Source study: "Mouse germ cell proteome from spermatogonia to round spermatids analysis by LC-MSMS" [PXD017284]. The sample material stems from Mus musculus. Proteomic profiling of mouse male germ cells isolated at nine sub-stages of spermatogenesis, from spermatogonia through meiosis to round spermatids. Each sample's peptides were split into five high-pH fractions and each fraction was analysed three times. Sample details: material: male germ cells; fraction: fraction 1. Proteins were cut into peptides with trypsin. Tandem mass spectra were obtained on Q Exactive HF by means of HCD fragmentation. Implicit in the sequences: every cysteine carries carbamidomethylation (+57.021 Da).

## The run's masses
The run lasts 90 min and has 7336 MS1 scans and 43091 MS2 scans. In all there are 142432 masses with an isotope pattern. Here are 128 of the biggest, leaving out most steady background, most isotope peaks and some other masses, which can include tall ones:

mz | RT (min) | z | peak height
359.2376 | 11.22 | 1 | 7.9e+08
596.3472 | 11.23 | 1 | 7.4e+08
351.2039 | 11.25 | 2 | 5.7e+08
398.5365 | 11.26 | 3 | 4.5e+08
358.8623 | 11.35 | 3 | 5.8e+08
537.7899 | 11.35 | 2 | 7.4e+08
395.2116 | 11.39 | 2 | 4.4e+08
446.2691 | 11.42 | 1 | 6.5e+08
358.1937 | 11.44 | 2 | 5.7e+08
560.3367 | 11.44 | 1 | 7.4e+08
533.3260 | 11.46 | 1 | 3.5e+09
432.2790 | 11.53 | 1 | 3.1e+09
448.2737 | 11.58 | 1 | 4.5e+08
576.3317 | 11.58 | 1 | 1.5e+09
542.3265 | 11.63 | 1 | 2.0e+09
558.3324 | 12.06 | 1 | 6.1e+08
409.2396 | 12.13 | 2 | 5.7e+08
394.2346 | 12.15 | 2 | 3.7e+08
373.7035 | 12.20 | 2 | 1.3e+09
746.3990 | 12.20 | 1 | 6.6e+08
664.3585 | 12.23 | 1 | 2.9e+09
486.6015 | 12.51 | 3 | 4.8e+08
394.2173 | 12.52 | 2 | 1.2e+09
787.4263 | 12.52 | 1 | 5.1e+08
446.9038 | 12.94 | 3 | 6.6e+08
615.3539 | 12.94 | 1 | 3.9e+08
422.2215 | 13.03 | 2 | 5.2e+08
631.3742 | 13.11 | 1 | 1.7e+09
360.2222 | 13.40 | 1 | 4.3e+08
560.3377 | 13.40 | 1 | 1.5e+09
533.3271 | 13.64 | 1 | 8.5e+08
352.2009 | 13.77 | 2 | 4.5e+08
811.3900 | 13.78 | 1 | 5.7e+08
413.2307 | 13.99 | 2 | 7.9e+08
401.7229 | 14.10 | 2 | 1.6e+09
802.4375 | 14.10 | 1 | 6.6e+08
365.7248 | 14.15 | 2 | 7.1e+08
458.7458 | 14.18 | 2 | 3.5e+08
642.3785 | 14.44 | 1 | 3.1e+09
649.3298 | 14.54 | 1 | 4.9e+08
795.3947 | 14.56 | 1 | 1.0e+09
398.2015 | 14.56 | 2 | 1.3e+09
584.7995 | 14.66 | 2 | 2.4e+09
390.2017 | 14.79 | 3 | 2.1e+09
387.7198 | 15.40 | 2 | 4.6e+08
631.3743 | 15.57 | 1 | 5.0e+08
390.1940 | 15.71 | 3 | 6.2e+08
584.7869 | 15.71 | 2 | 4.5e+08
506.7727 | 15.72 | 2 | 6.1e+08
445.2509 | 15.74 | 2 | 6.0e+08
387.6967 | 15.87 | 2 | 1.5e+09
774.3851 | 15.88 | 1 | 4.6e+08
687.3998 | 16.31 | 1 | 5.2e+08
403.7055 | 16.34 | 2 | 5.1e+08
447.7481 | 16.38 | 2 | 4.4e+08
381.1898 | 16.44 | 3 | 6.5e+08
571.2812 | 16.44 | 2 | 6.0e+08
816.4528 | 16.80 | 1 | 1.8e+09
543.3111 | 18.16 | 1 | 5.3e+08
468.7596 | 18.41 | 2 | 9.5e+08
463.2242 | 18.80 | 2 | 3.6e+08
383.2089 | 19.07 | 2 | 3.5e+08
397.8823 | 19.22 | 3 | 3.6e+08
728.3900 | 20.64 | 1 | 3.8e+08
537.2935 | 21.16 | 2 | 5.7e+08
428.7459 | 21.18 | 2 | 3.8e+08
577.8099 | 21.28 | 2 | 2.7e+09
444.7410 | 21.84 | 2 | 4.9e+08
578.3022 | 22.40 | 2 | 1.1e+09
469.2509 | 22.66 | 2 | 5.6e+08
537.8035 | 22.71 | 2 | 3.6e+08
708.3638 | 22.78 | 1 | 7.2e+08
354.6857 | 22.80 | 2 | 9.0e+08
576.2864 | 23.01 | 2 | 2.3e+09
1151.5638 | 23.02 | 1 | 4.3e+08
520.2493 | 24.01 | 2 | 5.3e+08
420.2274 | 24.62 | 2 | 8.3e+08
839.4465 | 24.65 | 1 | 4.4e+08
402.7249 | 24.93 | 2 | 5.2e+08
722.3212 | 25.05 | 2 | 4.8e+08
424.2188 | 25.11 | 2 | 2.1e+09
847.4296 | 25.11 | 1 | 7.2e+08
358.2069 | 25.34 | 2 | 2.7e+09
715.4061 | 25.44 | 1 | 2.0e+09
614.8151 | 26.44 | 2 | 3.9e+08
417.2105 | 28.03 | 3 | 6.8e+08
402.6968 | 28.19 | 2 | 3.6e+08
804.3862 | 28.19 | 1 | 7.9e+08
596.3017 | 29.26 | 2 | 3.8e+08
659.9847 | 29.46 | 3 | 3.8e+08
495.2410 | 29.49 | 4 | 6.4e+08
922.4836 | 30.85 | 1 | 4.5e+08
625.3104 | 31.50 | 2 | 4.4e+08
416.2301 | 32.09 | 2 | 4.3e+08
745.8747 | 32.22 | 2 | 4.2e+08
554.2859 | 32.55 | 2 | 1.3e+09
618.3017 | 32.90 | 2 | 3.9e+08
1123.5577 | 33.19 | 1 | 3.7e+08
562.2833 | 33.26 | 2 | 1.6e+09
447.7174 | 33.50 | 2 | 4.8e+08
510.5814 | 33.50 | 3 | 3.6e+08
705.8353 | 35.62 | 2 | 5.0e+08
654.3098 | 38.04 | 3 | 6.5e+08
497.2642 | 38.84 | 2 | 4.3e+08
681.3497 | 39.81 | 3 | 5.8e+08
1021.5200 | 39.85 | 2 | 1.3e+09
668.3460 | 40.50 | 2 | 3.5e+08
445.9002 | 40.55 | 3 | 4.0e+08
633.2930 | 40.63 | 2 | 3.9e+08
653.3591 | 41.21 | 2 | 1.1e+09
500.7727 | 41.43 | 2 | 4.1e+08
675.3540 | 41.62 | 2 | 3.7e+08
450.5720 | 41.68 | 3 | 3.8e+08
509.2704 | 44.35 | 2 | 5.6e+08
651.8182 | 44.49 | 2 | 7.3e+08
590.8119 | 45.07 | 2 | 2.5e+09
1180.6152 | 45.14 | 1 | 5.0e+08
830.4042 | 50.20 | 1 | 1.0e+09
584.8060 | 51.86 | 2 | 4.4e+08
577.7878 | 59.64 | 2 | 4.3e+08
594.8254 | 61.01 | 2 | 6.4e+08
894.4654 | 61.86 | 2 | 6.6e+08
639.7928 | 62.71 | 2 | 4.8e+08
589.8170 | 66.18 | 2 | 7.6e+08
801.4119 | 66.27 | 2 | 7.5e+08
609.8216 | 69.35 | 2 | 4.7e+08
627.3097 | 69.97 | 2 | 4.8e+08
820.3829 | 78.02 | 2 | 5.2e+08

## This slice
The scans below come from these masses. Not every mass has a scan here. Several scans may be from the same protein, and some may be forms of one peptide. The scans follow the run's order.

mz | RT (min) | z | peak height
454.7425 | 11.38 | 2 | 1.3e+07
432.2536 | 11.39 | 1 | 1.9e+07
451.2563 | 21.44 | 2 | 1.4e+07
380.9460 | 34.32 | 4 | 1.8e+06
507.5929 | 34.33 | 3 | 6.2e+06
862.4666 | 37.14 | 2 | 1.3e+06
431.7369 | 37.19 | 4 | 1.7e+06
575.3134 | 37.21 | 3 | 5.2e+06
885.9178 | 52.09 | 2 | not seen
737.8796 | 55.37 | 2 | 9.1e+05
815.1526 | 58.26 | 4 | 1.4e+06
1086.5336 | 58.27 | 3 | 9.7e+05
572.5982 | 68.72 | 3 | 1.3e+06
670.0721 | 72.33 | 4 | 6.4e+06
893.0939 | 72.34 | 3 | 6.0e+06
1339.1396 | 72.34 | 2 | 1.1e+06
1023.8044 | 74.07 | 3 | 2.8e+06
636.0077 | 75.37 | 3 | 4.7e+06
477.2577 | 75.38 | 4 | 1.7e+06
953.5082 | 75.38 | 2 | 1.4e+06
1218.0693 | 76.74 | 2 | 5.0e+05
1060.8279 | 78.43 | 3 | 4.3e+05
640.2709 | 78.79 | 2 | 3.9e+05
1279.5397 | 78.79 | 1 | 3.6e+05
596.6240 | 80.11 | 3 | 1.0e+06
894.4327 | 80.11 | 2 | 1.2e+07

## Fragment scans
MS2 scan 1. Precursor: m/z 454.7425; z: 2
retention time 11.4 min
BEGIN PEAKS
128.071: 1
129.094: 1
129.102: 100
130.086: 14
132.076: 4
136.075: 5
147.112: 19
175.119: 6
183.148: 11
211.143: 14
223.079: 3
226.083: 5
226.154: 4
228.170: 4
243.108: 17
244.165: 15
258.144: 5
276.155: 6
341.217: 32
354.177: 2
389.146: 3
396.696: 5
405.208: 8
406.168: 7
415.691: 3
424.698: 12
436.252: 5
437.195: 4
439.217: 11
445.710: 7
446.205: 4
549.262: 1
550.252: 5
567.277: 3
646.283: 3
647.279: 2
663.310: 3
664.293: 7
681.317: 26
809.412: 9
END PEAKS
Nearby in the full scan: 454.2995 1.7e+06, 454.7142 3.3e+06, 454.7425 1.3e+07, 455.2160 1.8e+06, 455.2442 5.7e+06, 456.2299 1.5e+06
Assignments:
y1 +K: 147.112
y2 +E: 276.155
y3 +Y: 439.217
y4 +Q: 567.277
y5 +N: 681.317
y6 +K: 809.412
y6²⁺: 405.208
b2 +VK: 228.170
y1-H2O: 129.102
y1-NH3: 130.086
y2-H2O: 258.144
y4-H2O: 549.262
y4-NH3: 550.252
y5-H2O: 663.310
y5-NH3: 664.293
y6-NH3²⁺: 396.696
b2-NH3: 211.143
internal NQY: 406.168
imm(Y): 136.075
Peptide matches:
1. VKNQYEK (very strong)
From: Eukaryotic translation initiation factor 5B (Eif5b, Q05D44)

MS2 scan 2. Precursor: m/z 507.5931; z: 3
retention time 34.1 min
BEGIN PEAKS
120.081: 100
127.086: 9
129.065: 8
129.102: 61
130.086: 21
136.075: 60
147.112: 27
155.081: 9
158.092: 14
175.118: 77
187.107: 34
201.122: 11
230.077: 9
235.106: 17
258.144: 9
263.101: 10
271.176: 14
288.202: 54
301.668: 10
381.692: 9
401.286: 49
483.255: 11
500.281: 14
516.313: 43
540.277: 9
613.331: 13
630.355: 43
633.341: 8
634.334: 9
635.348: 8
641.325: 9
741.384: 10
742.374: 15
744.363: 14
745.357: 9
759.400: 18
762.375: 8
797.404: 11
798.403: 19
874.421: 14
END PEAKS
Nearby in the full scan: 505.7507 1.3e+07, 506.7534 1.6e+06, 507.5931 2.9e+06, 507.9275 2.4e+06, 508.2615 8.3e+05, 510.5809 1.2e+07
Assignments:
y1 +R: 175.118
y2 +L: 288.202
y3 +I: 401.286
y4 +D: 516.313
y5 +N: 630.355
y6 +E: 759.400
y7 +D: 874.421
b2²⁺ +KK: 129.102
b4 +QD: 500.281
b6 +FD: 762.375
b6²⁺: 381.692
y1-NH3: 158.092
y2-NH3: 271.176
y5-NH3: 613.331
y6-H2O: 741.384
y6-NH3: 742.374
b4-NH3: 483.255
b6-H2O: 744.363
b6-NH3: 745.357
internal ND: 230.077
internal DF-CO: 235.106
internal DF: 263.101
imm(F): 120.081
Peptide matches:
1. KKQDFDENDILR (very strong)
From: Eukaryotic translation initiation factor 5B (Eif5b, Q05D44)

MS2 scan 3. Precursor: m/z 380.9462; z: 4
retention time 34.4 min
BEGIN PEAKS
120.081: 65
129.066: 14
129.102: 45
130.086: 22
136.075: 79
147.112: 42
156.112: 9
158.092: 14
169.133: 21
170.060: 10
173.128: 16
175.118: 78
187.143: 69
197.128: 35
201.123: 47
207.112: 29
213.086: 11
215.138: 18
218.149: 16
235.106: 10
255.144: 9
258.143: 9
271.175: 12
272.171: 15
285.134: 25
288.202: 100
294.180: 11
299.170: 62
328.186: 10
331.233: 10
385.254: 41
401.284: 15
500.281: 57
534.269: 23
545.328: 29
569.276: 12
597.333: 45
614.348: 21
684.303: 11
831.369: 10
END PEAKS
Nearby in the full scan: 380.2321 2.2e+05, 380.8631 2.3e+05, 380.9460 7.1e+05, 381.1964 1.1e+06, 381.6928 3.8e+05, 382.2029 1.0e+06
The same neutral mass as scan 2, at another charge and at about the same time. Recurring here: scan 2's b2²⁺, b4, y1, y2 and y3.
Assignments:
y1 +R: 175.118
y2 +L: 288.202
y3 +I: 401.284
b2²⁺ +KK: 129.102
b3 +Q: 385.254
b4 +D: 500.281
y1-NH3: 158.092
y2-NH3: 271.175
imm(F): 120.081
Peptide matches:
1. KKQDFDENDILR (very strong)
From: Eukaryotic translation initiation factor 5B (Eif5b, Q05D44)

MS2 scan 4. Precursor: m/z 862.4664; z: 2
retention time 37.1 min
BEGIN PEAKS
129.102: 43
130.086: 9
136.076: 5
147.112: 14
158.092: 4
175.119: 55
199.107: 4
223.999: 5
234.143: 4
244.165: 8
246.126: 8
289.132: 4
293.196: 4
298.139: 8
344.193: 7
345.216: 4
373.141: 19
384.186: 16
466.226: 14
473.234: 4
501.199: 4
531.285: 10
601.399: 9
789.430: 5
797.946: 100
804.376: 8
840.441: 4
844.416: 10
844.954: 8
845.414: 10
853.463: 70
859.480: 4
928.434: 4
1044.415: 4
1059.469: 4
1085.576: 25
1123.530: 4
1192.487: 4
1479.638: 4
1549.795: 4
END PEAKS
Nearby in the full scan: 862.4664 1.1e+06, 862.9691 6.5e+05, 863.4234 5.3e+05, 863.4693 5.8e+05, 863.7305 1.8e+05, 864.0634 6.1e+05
Assignments:
y1 +R: 175.119
y5: 601.399
y7 +EE: 859.480
y9 +PE: 1085.576
y13²⁺: 797.946
b9: 1123.530
b13: 1549.795
y1-NH3: 158.092
y13-NH3²⁺: 789.430
b4-NH3: 466.226
a2: 199.107
precursor-H2O²⁺: 853.463
Peptide matches:
1. EPQKRPEEEVLTLR (strong)
From: Eukaryotic translation initiation factor 5B (Eif5b, Q05D44)

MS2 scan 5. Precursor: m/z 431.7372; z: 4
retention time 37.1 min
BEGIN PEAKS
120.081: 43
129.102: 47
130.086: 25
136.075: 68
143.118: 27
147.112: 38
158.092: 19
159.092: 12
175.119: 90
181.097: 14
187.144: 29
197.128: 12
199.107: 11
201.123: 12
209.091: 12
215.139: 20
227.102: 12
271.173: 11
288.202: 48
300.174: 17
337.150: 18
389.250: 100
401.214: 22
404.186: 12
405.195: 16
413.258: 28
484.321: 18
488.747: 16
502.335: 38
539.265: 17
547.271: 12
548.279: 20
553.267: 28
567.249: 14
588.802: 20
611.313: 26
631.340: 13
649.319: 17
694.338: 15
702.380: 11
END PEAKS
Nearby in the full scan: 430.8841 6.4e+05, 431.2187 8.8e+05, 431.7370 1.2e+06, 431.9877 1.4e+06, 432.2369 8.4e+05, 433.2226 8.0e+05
Assignments:
y1 +R: 175.119
y2 +L: 288.202
y3 +T: 389.250
y4 +L: 502.335
b2 +EP: 227.102
y1-NH3: 158.092
y2-NH3: 271.173
y4-H2O: 484.321
b2-H2O: 209.091
b3-H2O: 337.150
b8-H2O²⁺: 488.747
b9-H2O²⁺: 553.267
a2: 199.107
internal LT-CO: 187.144
internal LT-H2O: 197.128
internal LT: 215.139
internal QKR: 413.258
Peptide matches:
1. EPQKRPEEEVLTLR (strong)
From: Eukaryotic translation initiation factor 5B (Eif5b, Q05D44)

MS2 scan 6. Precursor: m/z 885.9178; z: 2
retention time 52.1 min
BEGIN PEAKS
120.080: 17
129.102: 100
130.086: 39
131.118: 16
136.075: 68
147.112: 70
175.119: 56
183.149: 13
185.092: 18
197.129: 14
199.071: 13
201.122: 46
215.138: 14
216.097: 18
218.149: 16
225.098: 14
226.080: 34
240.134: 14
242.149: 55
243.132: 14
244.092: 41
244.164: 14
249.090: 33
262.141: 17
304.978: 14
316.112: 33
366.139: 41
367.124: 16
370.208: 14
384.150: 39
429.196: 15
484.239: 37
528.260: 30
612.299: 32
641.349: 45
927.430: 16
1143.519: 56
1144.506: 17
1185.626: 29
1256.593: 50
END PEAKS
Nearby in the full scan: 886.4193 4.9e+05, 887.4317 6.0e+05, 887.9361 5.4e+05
Assignments:
y1 +K: 147.112
y4 +YSS: 484.239
y5 +Q: 612.299
y8 +SDI: 927.430
y10 +SE: 1143.519
y11 +L: 1256.593
b2 +EN: 244.092
y1-H2O: 129.102
y1-NH3: 130.086
b2-H2O: 226.080
b4-H2O: 384.150
a2: 216.097
internal SL: 201.122
internal IQ: 242.149
imm(Y): 136.075
Peptide matches:
1. ENASLLSESDIQYSSK (strong)
From: 5'-3' DNA helicase ZGRF1 (Zgrf1, Q0VGT4)

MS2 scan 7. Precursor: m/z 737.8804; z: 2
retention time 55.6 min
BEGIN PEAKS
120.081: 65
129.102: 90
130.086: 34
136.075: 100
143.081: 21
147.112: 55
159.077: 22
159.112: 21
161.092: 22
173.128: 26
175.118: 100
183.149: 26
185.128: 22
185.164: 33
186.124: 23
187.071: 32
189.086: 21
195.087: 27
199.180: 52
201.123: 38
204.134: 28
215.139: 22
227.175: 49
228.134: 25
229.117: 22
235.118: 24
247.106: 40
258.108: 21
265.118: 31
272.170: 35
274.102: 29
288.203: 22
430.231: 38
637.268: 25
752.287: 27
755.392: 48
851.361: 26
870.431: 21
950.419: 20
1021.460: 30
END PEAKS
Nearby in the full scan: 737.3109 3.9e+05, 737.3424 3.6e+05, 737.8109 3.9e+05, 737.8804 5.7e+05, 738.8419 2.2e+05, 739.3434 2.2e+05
Assignments:
y1 +R: 175.118
y6: 752.287
y7 +V: 851.361
y8 +V: 950.419
y9 +A: 1021.460
b2 +IL: 227.175
a2: 199.180
Peptide matches:
1. ILVQAVVN[+0.9840]DMTDR (very strong)
From: Tetratricopeptide repeat protein 27 (Ttc27, Q8CD92)

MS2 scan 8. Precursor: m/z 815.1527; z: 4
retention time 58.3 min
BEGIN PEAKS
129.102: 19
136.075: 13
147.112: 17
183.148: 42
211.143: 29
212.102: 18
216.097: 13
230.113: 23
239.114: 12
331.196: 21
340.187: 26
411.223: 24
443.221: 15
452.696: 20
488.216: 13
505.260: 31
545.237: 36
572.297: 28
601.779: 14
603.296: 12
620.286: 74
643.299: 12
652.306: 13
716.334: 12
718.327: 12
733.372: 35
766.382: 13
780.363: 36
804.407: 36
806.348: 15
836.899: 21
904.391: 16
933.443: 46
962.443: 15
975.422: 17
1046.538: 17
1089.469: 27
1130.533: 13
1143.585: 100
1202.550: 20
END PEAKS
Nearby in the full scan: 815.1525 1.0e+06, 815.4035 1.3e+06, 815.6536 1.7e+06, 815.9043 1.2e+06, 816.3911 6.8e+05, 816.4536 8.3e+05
Assignments:
y1 +K: 147.112
y4 +EQT: 505.260
y5 +N[+0.9840]: 620.286
y6 +I: 733.372
y7 +A: 804.407
y8 +E: 933.443
y9 +L: 1046.538
y10 +P: 1143.585
y10²⁺: 572.297
b2 +HT: 239.114
b5 +HVQ: 603.296
b6 +D: 718.327
b8 +GE: 904.391
b8²⁺: 452.696
b9 +A: 975.422
b9²⁺: 488.216
b11 +GG: 1089.469
b11²⁺: 545.237
b12 +I: 1202.550
b12²⁺: 601.779
b13²⁺ +T: 652.306
b14²⁺ +Q: 716.334
b15²⁺ +Q: 780.363
b16²⁺ +I: 836.899
y1-H2O: 129.102
b13-H2O²⁺: 643.299
internal PL-CO: 183.148
internal PL: 211.143
internal TQ-H2O: 212.102
internal TN: 216.097
internal TQ: 230.113
internal PLE: 340.187
internal PLEA: 411.223
Peptide matches:
1. HTHVQDGEAGGITQQIGATNVPLEAIN[+0.9840]EQTK (very strong)
From: Eukaryotic translation initiation factor 5B (Eif5b, Q05D44)

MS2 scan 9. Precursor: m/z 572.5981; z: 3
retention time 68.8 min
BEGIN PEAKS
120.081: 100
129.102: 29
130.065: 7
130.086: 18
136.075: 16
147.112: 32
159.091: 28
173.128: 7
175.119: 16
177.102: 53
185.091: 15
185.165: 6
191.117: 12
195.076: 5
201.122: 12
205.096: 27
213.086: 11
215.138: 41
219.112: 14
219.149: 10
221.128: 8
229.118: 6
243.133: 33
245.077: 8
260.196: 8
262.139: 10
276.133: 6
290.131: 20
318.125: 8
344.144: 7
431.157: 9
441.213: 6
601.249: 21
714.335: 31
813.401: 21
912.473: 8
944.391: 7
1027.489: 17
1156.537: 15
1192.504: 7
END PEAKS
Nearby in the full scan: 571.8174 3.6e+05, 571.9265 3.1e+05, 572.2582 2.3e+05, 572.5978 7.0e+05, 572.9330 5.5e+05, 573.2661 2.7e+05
Assignments:
y1 +R: 175.119
y4 +CHE: 601.249
y5 +I: 714.335
y6 +V: 813.401
y7 +V: 912.473
y8 +D: 1027.489
y9 +E: 1156.537
b2 +LE: 243.133
a2: 215.138
internal EDV: 344.144
internal WED: 431.157
imm(W): 159.091
Peptide matches:
1. LEMWEDVVICHER (very strong)
From: Tetratricopeptide repeat protein 27 (Ttc27, Q8CD92)

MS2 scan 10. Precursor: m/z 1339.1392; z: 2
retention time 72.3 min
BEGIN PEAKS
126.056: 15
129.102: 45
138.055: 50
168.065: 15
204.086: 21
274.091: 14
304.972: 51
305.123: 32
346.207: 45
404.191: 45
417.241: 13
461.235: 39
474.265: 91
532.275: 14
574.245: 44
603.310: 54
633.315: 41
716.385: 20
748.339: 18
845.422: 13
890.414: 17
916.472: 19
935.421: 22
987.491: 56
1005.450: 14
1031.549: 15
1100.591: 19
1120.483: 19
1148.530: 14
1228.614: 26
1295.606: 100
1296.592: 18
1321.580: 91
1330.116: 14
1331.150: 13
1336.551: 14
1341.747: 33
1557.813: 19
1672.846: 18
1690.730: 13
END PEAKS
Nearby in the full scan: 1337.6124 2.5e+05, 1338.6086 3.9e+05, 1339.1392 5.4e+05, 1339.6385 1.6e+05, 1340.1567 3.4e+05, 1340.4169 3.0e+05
Assignments:
y4: 346.207
y5 +A: 417.241
y6 +G: 474.265
y7 +E: 603.310
y8 +I: 716.385
y9 +E: 845.422
y10 +A: 916.472
y11 +A: 987.491
y12 +L: 1100.591
y15 +LGA: 1341.747
y17 +TD: 1557.813
y18 +D: 1672.846
b5: 574.245
b8 +STK: 890.414
b9 +D: 1005.450
b10 +D: 1120.483
b12 +TD: 1336.551
y1-H2O: 129.102
precursor-H2O²⁺: 1330.116
Peptide matches:
1. NKSEDSTKDDTDLGALAAEIEGAGAAK (very strong)
From: Eukaryotic translation initiation factor 5B (Eif5b, Q05D44)

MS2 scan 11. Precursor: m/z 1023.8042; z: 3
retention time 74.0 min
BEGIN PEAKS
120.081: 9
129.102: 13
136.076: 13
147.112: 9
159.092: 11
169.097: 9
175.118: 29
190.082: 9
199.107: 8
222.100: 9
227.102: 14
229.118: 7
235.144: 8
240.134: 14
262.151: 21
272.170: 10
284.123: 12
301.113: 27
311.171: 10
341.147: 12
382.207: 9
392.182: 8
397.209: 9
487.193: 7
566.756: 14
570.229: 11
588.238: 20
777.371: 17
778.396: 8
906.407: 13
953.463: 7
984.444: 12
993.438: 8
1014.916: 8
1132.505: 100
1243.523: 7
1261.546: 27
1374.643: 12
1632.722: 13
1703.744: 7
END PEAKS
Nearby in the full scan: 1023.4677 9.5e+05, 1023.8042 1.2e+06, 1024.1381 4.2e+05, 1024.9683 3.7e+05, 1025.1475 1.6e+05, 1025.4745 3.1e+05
Assignments:
y1 +R: 175.118
y2 +S: 262.151
y7: 777.371
y8 +E: 906.407
y10 +PE: 1132.505
y10²⁺: 566.756
y11 +E: 1261.546
y12 +L: 1374.643
y16: 1632.722
y17 +A: 1703.744
b3 +DGQ: 301.113
b4 +W: 487.193
b5 +T: 588.238
b9: 984.444
y11-H2O: 1243.523
b5-H2O: 570.229
internal PA: 169.097
internal TP: 199.107
internal EP: 227.102
internal PAA: 240.134
internal PDA: 284.123
internal PAAA: 311.171
internal PAAAA: 382.207
internal PDAL: 397.209
imm(W): 159.092
Peptide matches:
1. DGQWTPDALPAAAAAGGGSLEPEEGSELESR at M+1 (strong)
From: Chromodomain-helicase-DNA-binding protein 1-like (Chd1l, Q9CXF7)

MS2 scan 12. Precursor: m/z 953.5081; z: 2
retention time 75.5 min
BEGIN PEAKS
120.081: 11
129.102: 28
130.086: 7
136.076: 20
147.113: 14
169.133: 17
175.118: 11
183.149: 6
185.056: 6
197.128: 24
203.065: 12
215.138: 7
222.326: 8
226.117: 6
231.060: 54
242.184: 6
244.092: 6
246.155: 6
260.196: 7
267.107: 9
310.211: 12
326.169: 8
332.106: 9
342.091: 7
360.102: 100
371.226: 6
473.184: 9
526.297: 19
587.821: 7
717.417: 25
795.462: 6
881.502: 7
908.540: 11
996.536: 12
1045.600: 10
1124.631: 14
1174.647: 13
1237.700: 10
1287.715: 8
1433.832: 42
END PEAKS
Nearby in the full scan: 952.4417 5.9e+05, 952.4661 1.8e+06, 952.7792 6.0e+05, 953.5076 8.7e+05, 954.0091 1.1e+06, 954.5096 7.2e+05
Assignments:
y1 +K: 147.113
y2 +L: 260.196
y4 +HE: 526.297
y7 +ELI: 881.502
y8 +D: 996.536
y9 +K: 1124.631
y10 +L: 1237.700
y12 +PV: 1433.832
y12²⁺: 717.417
b2 +DD: 231.060
b3 +E: 360.102
b4 +I: 473.184
y1-H2O: 129.102
y1-NH3: 130.086
y2-H2O: 242.184
y3-H2O: 371.226
b3-H2O: 342.091
a2: 203.065
a3: 332.106
internal PV-CO: 169.133
internal PV: 197.128
internal HE: 267.107
internal IPV: 310.211
Peptide matches:
1. DDEIPVLKDELIHELK (very strong)
From: Eukaryotic translation initiation factor 5B (Eif5b, Q05D44)

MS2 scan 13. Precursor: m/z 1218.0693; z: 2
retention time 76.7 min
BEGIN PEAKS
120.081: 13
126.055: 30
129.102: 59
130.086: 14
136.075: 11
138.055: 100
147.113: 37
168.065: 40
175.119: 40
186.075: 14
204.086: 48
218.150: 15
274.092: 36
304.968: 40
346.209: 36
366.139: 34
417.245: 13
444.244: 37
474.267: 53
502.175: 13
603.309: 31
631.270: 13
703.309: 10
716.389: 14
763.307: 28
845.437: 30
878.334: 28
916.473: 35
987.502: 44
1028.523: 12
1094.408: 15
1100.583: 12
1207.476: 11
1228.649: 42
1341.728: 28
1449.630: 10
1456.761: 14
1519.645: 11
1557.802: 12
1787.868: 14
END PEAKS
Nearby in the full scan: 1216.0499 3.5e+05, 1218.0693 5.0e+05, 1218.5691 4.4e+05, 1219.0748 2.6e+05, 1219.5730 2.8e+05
Relative to scan 10, this peptide measures about 242.14 Da lighter. The peaks in common include that scan's y7, y8, y9, y10, y11, y12, y15 and y17. Moved by the same mass: that scan's b9 to 763.307 (b7 here), b10 to 878.334 (b8 here), b12 to 1094.408 (b10 here).
Assignments:
y1 +K: 147.113
y2 +A: 218.150
y4 +GA: 346.209
y5 +A: 417.245
y6 +G: 474.267
y7 +E: 603.309
y8 +I: 716.389
y9 +E: 845.437
y10 +A: 916.473
y11 +A: 987.502
y12 +L: 1100.583
y14 +GA: 1228.649
y15 +L: 1341.728
y16 +D: 1456.761
y17 +T: 1557.802
y19 +DD: 1787.868
b7: 763.307
b8 +D: 878.334
b10 +TD: 1094.408
b11 +L: 1207.476
y1-H2O: 129.102
y1-NH3: 130.086
b5-H2O: 502.175
Peptide matches:
1. SEDSTKDDTDLGALAAEIEGAGAAK (very strong)
From: Eukaryotic translation initiation factor 5B (Eif5b, Q05D44)

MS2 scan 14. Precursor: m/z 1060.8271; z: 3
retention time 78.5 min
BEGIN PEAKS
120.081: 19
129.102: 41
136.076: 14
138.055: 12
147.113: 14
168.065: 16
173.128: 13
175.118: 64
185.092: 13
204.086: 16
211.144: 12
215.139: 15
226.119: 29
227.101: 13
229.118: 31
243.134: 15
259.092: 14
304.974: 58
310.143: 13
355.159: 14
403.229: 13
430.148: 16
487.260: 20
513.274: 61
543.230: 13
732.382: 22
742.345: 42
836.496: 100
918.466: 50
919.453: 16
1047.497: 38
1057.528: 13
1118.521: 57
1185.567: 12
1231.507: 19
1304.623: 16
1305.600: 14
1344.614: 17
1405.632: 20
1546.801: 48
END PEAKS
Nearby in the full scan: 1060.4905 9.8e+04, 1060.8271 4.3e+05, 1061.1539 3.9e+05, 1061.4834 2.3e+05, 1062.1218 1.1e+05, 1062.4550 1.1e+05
Assignments:
y1 +R: 175.118
y3 +VE: 403.229
y6 +SLE: 732.382
y7 +W: 918.466
y8 +E: 1047.497
y11 +DAA: 1304.623
y12 +T: 1405.632
b2 +LD: 229.118
b12: 1344.614
Peptide matches:
1. LDTNESAKQEDILESTTDAAEWSLEVER at M+1 (strong)
From: Intraflagellar transport protein 57 homolog (Ift57, Q8BXG3)

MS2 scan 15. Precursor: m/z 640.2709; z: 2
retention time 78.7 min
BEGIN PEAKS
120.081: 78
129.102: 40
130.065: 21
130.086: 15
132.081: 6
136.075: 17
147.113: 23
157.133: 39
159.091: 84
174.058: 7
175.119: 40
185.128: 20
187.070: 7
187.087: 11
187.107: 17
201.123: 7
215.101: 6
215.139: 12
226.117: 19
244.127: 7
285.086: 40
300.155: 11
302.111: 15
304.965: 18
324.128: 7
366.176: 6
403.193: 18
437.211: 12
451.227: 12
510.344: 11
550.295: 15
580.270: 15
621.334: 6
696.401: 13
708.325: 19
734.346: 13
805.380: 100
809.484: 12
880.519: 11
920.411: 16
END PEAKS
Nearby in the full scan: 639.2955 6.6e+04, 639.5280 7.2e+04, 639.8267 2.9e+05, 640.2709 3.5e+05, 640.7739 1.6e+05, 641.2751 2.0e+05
Assignments:
y1 +R: 175.119
y3 +FE: 451.227
y4 +E: 580.270
y5 +Q: 708.325
y6 +P: 805.380
y6²⁺: 403.193
y7 +D: 920.411
b1 +[+42.0106]-M: 174.058
internal PQ: 226.117
internal WD: 302.111
imm(F): 120.081
imm(W): 159.091
Peptide matches:
1. [+42.0106]-MWDPQEFER (very strong)
From: Active breakpoint cluster region-related protein (Abr, A0A571BG95)

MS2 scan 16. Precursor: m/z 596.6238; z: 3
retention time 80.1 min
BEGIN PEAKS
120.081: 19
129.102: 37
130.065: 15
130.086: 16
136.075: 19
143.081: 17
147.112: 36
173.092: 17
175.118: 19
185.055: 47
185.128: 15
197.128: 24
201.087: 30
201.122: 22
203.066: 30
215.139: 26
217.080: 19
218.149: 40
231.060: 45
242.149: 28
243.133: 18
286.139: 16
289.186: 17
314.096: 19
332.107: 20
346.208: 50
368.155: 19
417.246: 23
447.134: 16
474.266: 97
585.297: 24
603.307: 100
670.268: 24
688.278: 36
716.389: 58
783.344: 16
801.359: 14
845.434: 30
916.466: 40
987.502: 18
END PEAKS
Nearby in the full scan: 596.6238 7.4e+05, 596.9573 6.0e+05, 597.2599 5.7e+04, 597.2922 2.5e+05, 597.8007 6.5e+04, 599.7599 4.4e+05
Relative to scan 13, the neutral mass is about 647.27 Da lighter. The peaks in common include scan 13's y4, y5, y6, y7, y8, y9, y10 and y11. Shifted by that mass: scan 13's b8 to 231.060 (b2 here), b10 to 447.134 (b4 here).
Assignments:
y1 +K: 147.112
y2 +A: 218.149
y3 +A: 289.186
y4 +G: 346.208
y5 +A: 417.246
y6 +G: 474.266
y7 +E: 603.307
y8 +I: 716.389
y9 +E: 845.434
y10 +A: 916.466
y11 +A: 987.502
b2 +DD: 231.060
b3 +T: 332.107
b4 +D: 447.134
b7 +LGA: 688.278
b8 +L: 801.359
y1-H2O: 129.102
y1-NH3: 130.086
y2-NH3: 201.122
y7-H2O: 585.297
b3-H2O: 314.096
b7-H2O: 670.268
b8-H2O: 783.344
a2: 203.066
internal AA: 143.081
internal AE-CO: 173.092
internal AL: 185.128
internal AE: 201.087
internal EI-CO: 215.139
internal DT: 217.080
internal LGA: 242.149
internal EI: 243.133
internal DLG: 286.139
Peptide matches:
1. DDTDLGALAAEIEGAGAAK (very strong)
From: Eukaryotic translation initiation factor 5B (Eif5b, Q05D44)

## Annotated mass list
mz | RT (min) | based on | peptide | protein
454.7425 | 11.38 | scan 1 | VKNQYEK | Eif5b
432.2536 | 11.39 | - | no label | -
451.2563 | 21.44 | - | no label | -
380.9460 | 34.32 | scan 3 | KKQDFDENDILR | Eif5b
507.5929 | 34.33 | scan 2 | KKQDFDENDILR | Eif5b
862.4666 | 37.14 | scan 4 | EPQKRPEEEVLTLR | Eif5b
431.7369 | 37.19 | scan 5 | EPQKRPEEEVLTLR | Eif5b
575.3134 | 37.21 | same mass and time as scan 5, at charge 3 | EPQKRPEEEVLTLR | Eif5b
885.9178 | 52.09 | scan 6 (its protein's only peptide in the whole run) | ENASLLSESDIQYSSK | Zgrf1 (rests on one peptide)
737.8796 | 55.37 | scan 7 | ILVQAVVN[+0.9840]DMTDR | Ttc27
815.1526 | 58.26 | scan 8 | HTHVQDGEAGGITQQIGATNVPLEAIN[+0.9840]EQTK | Eif5b
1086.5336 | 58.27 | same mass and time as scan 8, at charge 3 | HTHVQDGEAGGITQQIGATNVPLEAIN[+0.9840]EQTK | Eif5b
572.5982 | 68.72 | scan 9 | LEMWEDVVICHER | Ttc27
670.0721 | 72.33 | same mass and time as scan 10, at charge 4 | NKSEDSTKDDTDLGALAAEIEGAGAAK | Eif5b
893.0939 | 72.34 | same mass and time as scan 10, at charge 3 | NKSEDSTKDDTDLGALAAEIEGAGAAK | Eif5b
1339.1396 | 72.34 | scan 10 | NKSEDSTKDDTDLGALAAEIEGAGAAK | Eif5b
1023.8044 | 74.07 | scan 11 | DGQWTPDALPAAAAAGGGSLEPEEGSELESR at M+1 | Chd1l
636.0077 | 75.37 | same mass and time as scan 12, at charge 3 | DDEIPVLKDELIHELK | Eif5b
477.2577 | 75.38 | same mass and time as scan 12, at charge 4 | DDEIPVLKDELIHELK | Eif5b
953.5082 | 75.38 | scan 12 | DDEIPVLKDELIHELK | Eif5b
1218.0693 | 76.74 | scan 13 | SEDSTKDDTDLGALAAEIEGAGAAK | Eif5b
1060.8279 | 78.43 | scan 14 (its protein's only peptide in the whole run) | LDTNESAKQEDILESTTDAAEWSLEVER at M+1 | Ift57 (rests on one peptide)
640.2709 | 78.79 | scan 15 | [+42.0106]-MWDPQEFER | Abr
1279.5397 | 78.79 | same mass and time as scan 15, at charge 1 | [+42.0106]-MWDPQEFER | Abr
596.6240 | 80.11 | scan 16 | DDTDLGALAAEIEGAGAAK | Eif5b
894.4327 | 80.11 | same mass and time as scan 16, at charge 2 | DDTDLGALAAEIEGAGAAK | Eif5b

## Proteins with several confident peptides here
- Scans 1, 2, 3, 4, 5, 8, 10, 12, 13 and 16: 8 peptides of Eukaryotic translation initiation factor 5B (Eif5b, Q05D44). These scans cover residues 7-33, 49-60, 272-285, 649-679, 911-917 and 949-964 of its 1216 residues.
- Scans 7 and 9: 2 peptides of Tetratricopeptide repeat protein 27 (Ttc27, Q8CD92). These scans cover residues 470-482 and 674-686 of its 847 residues.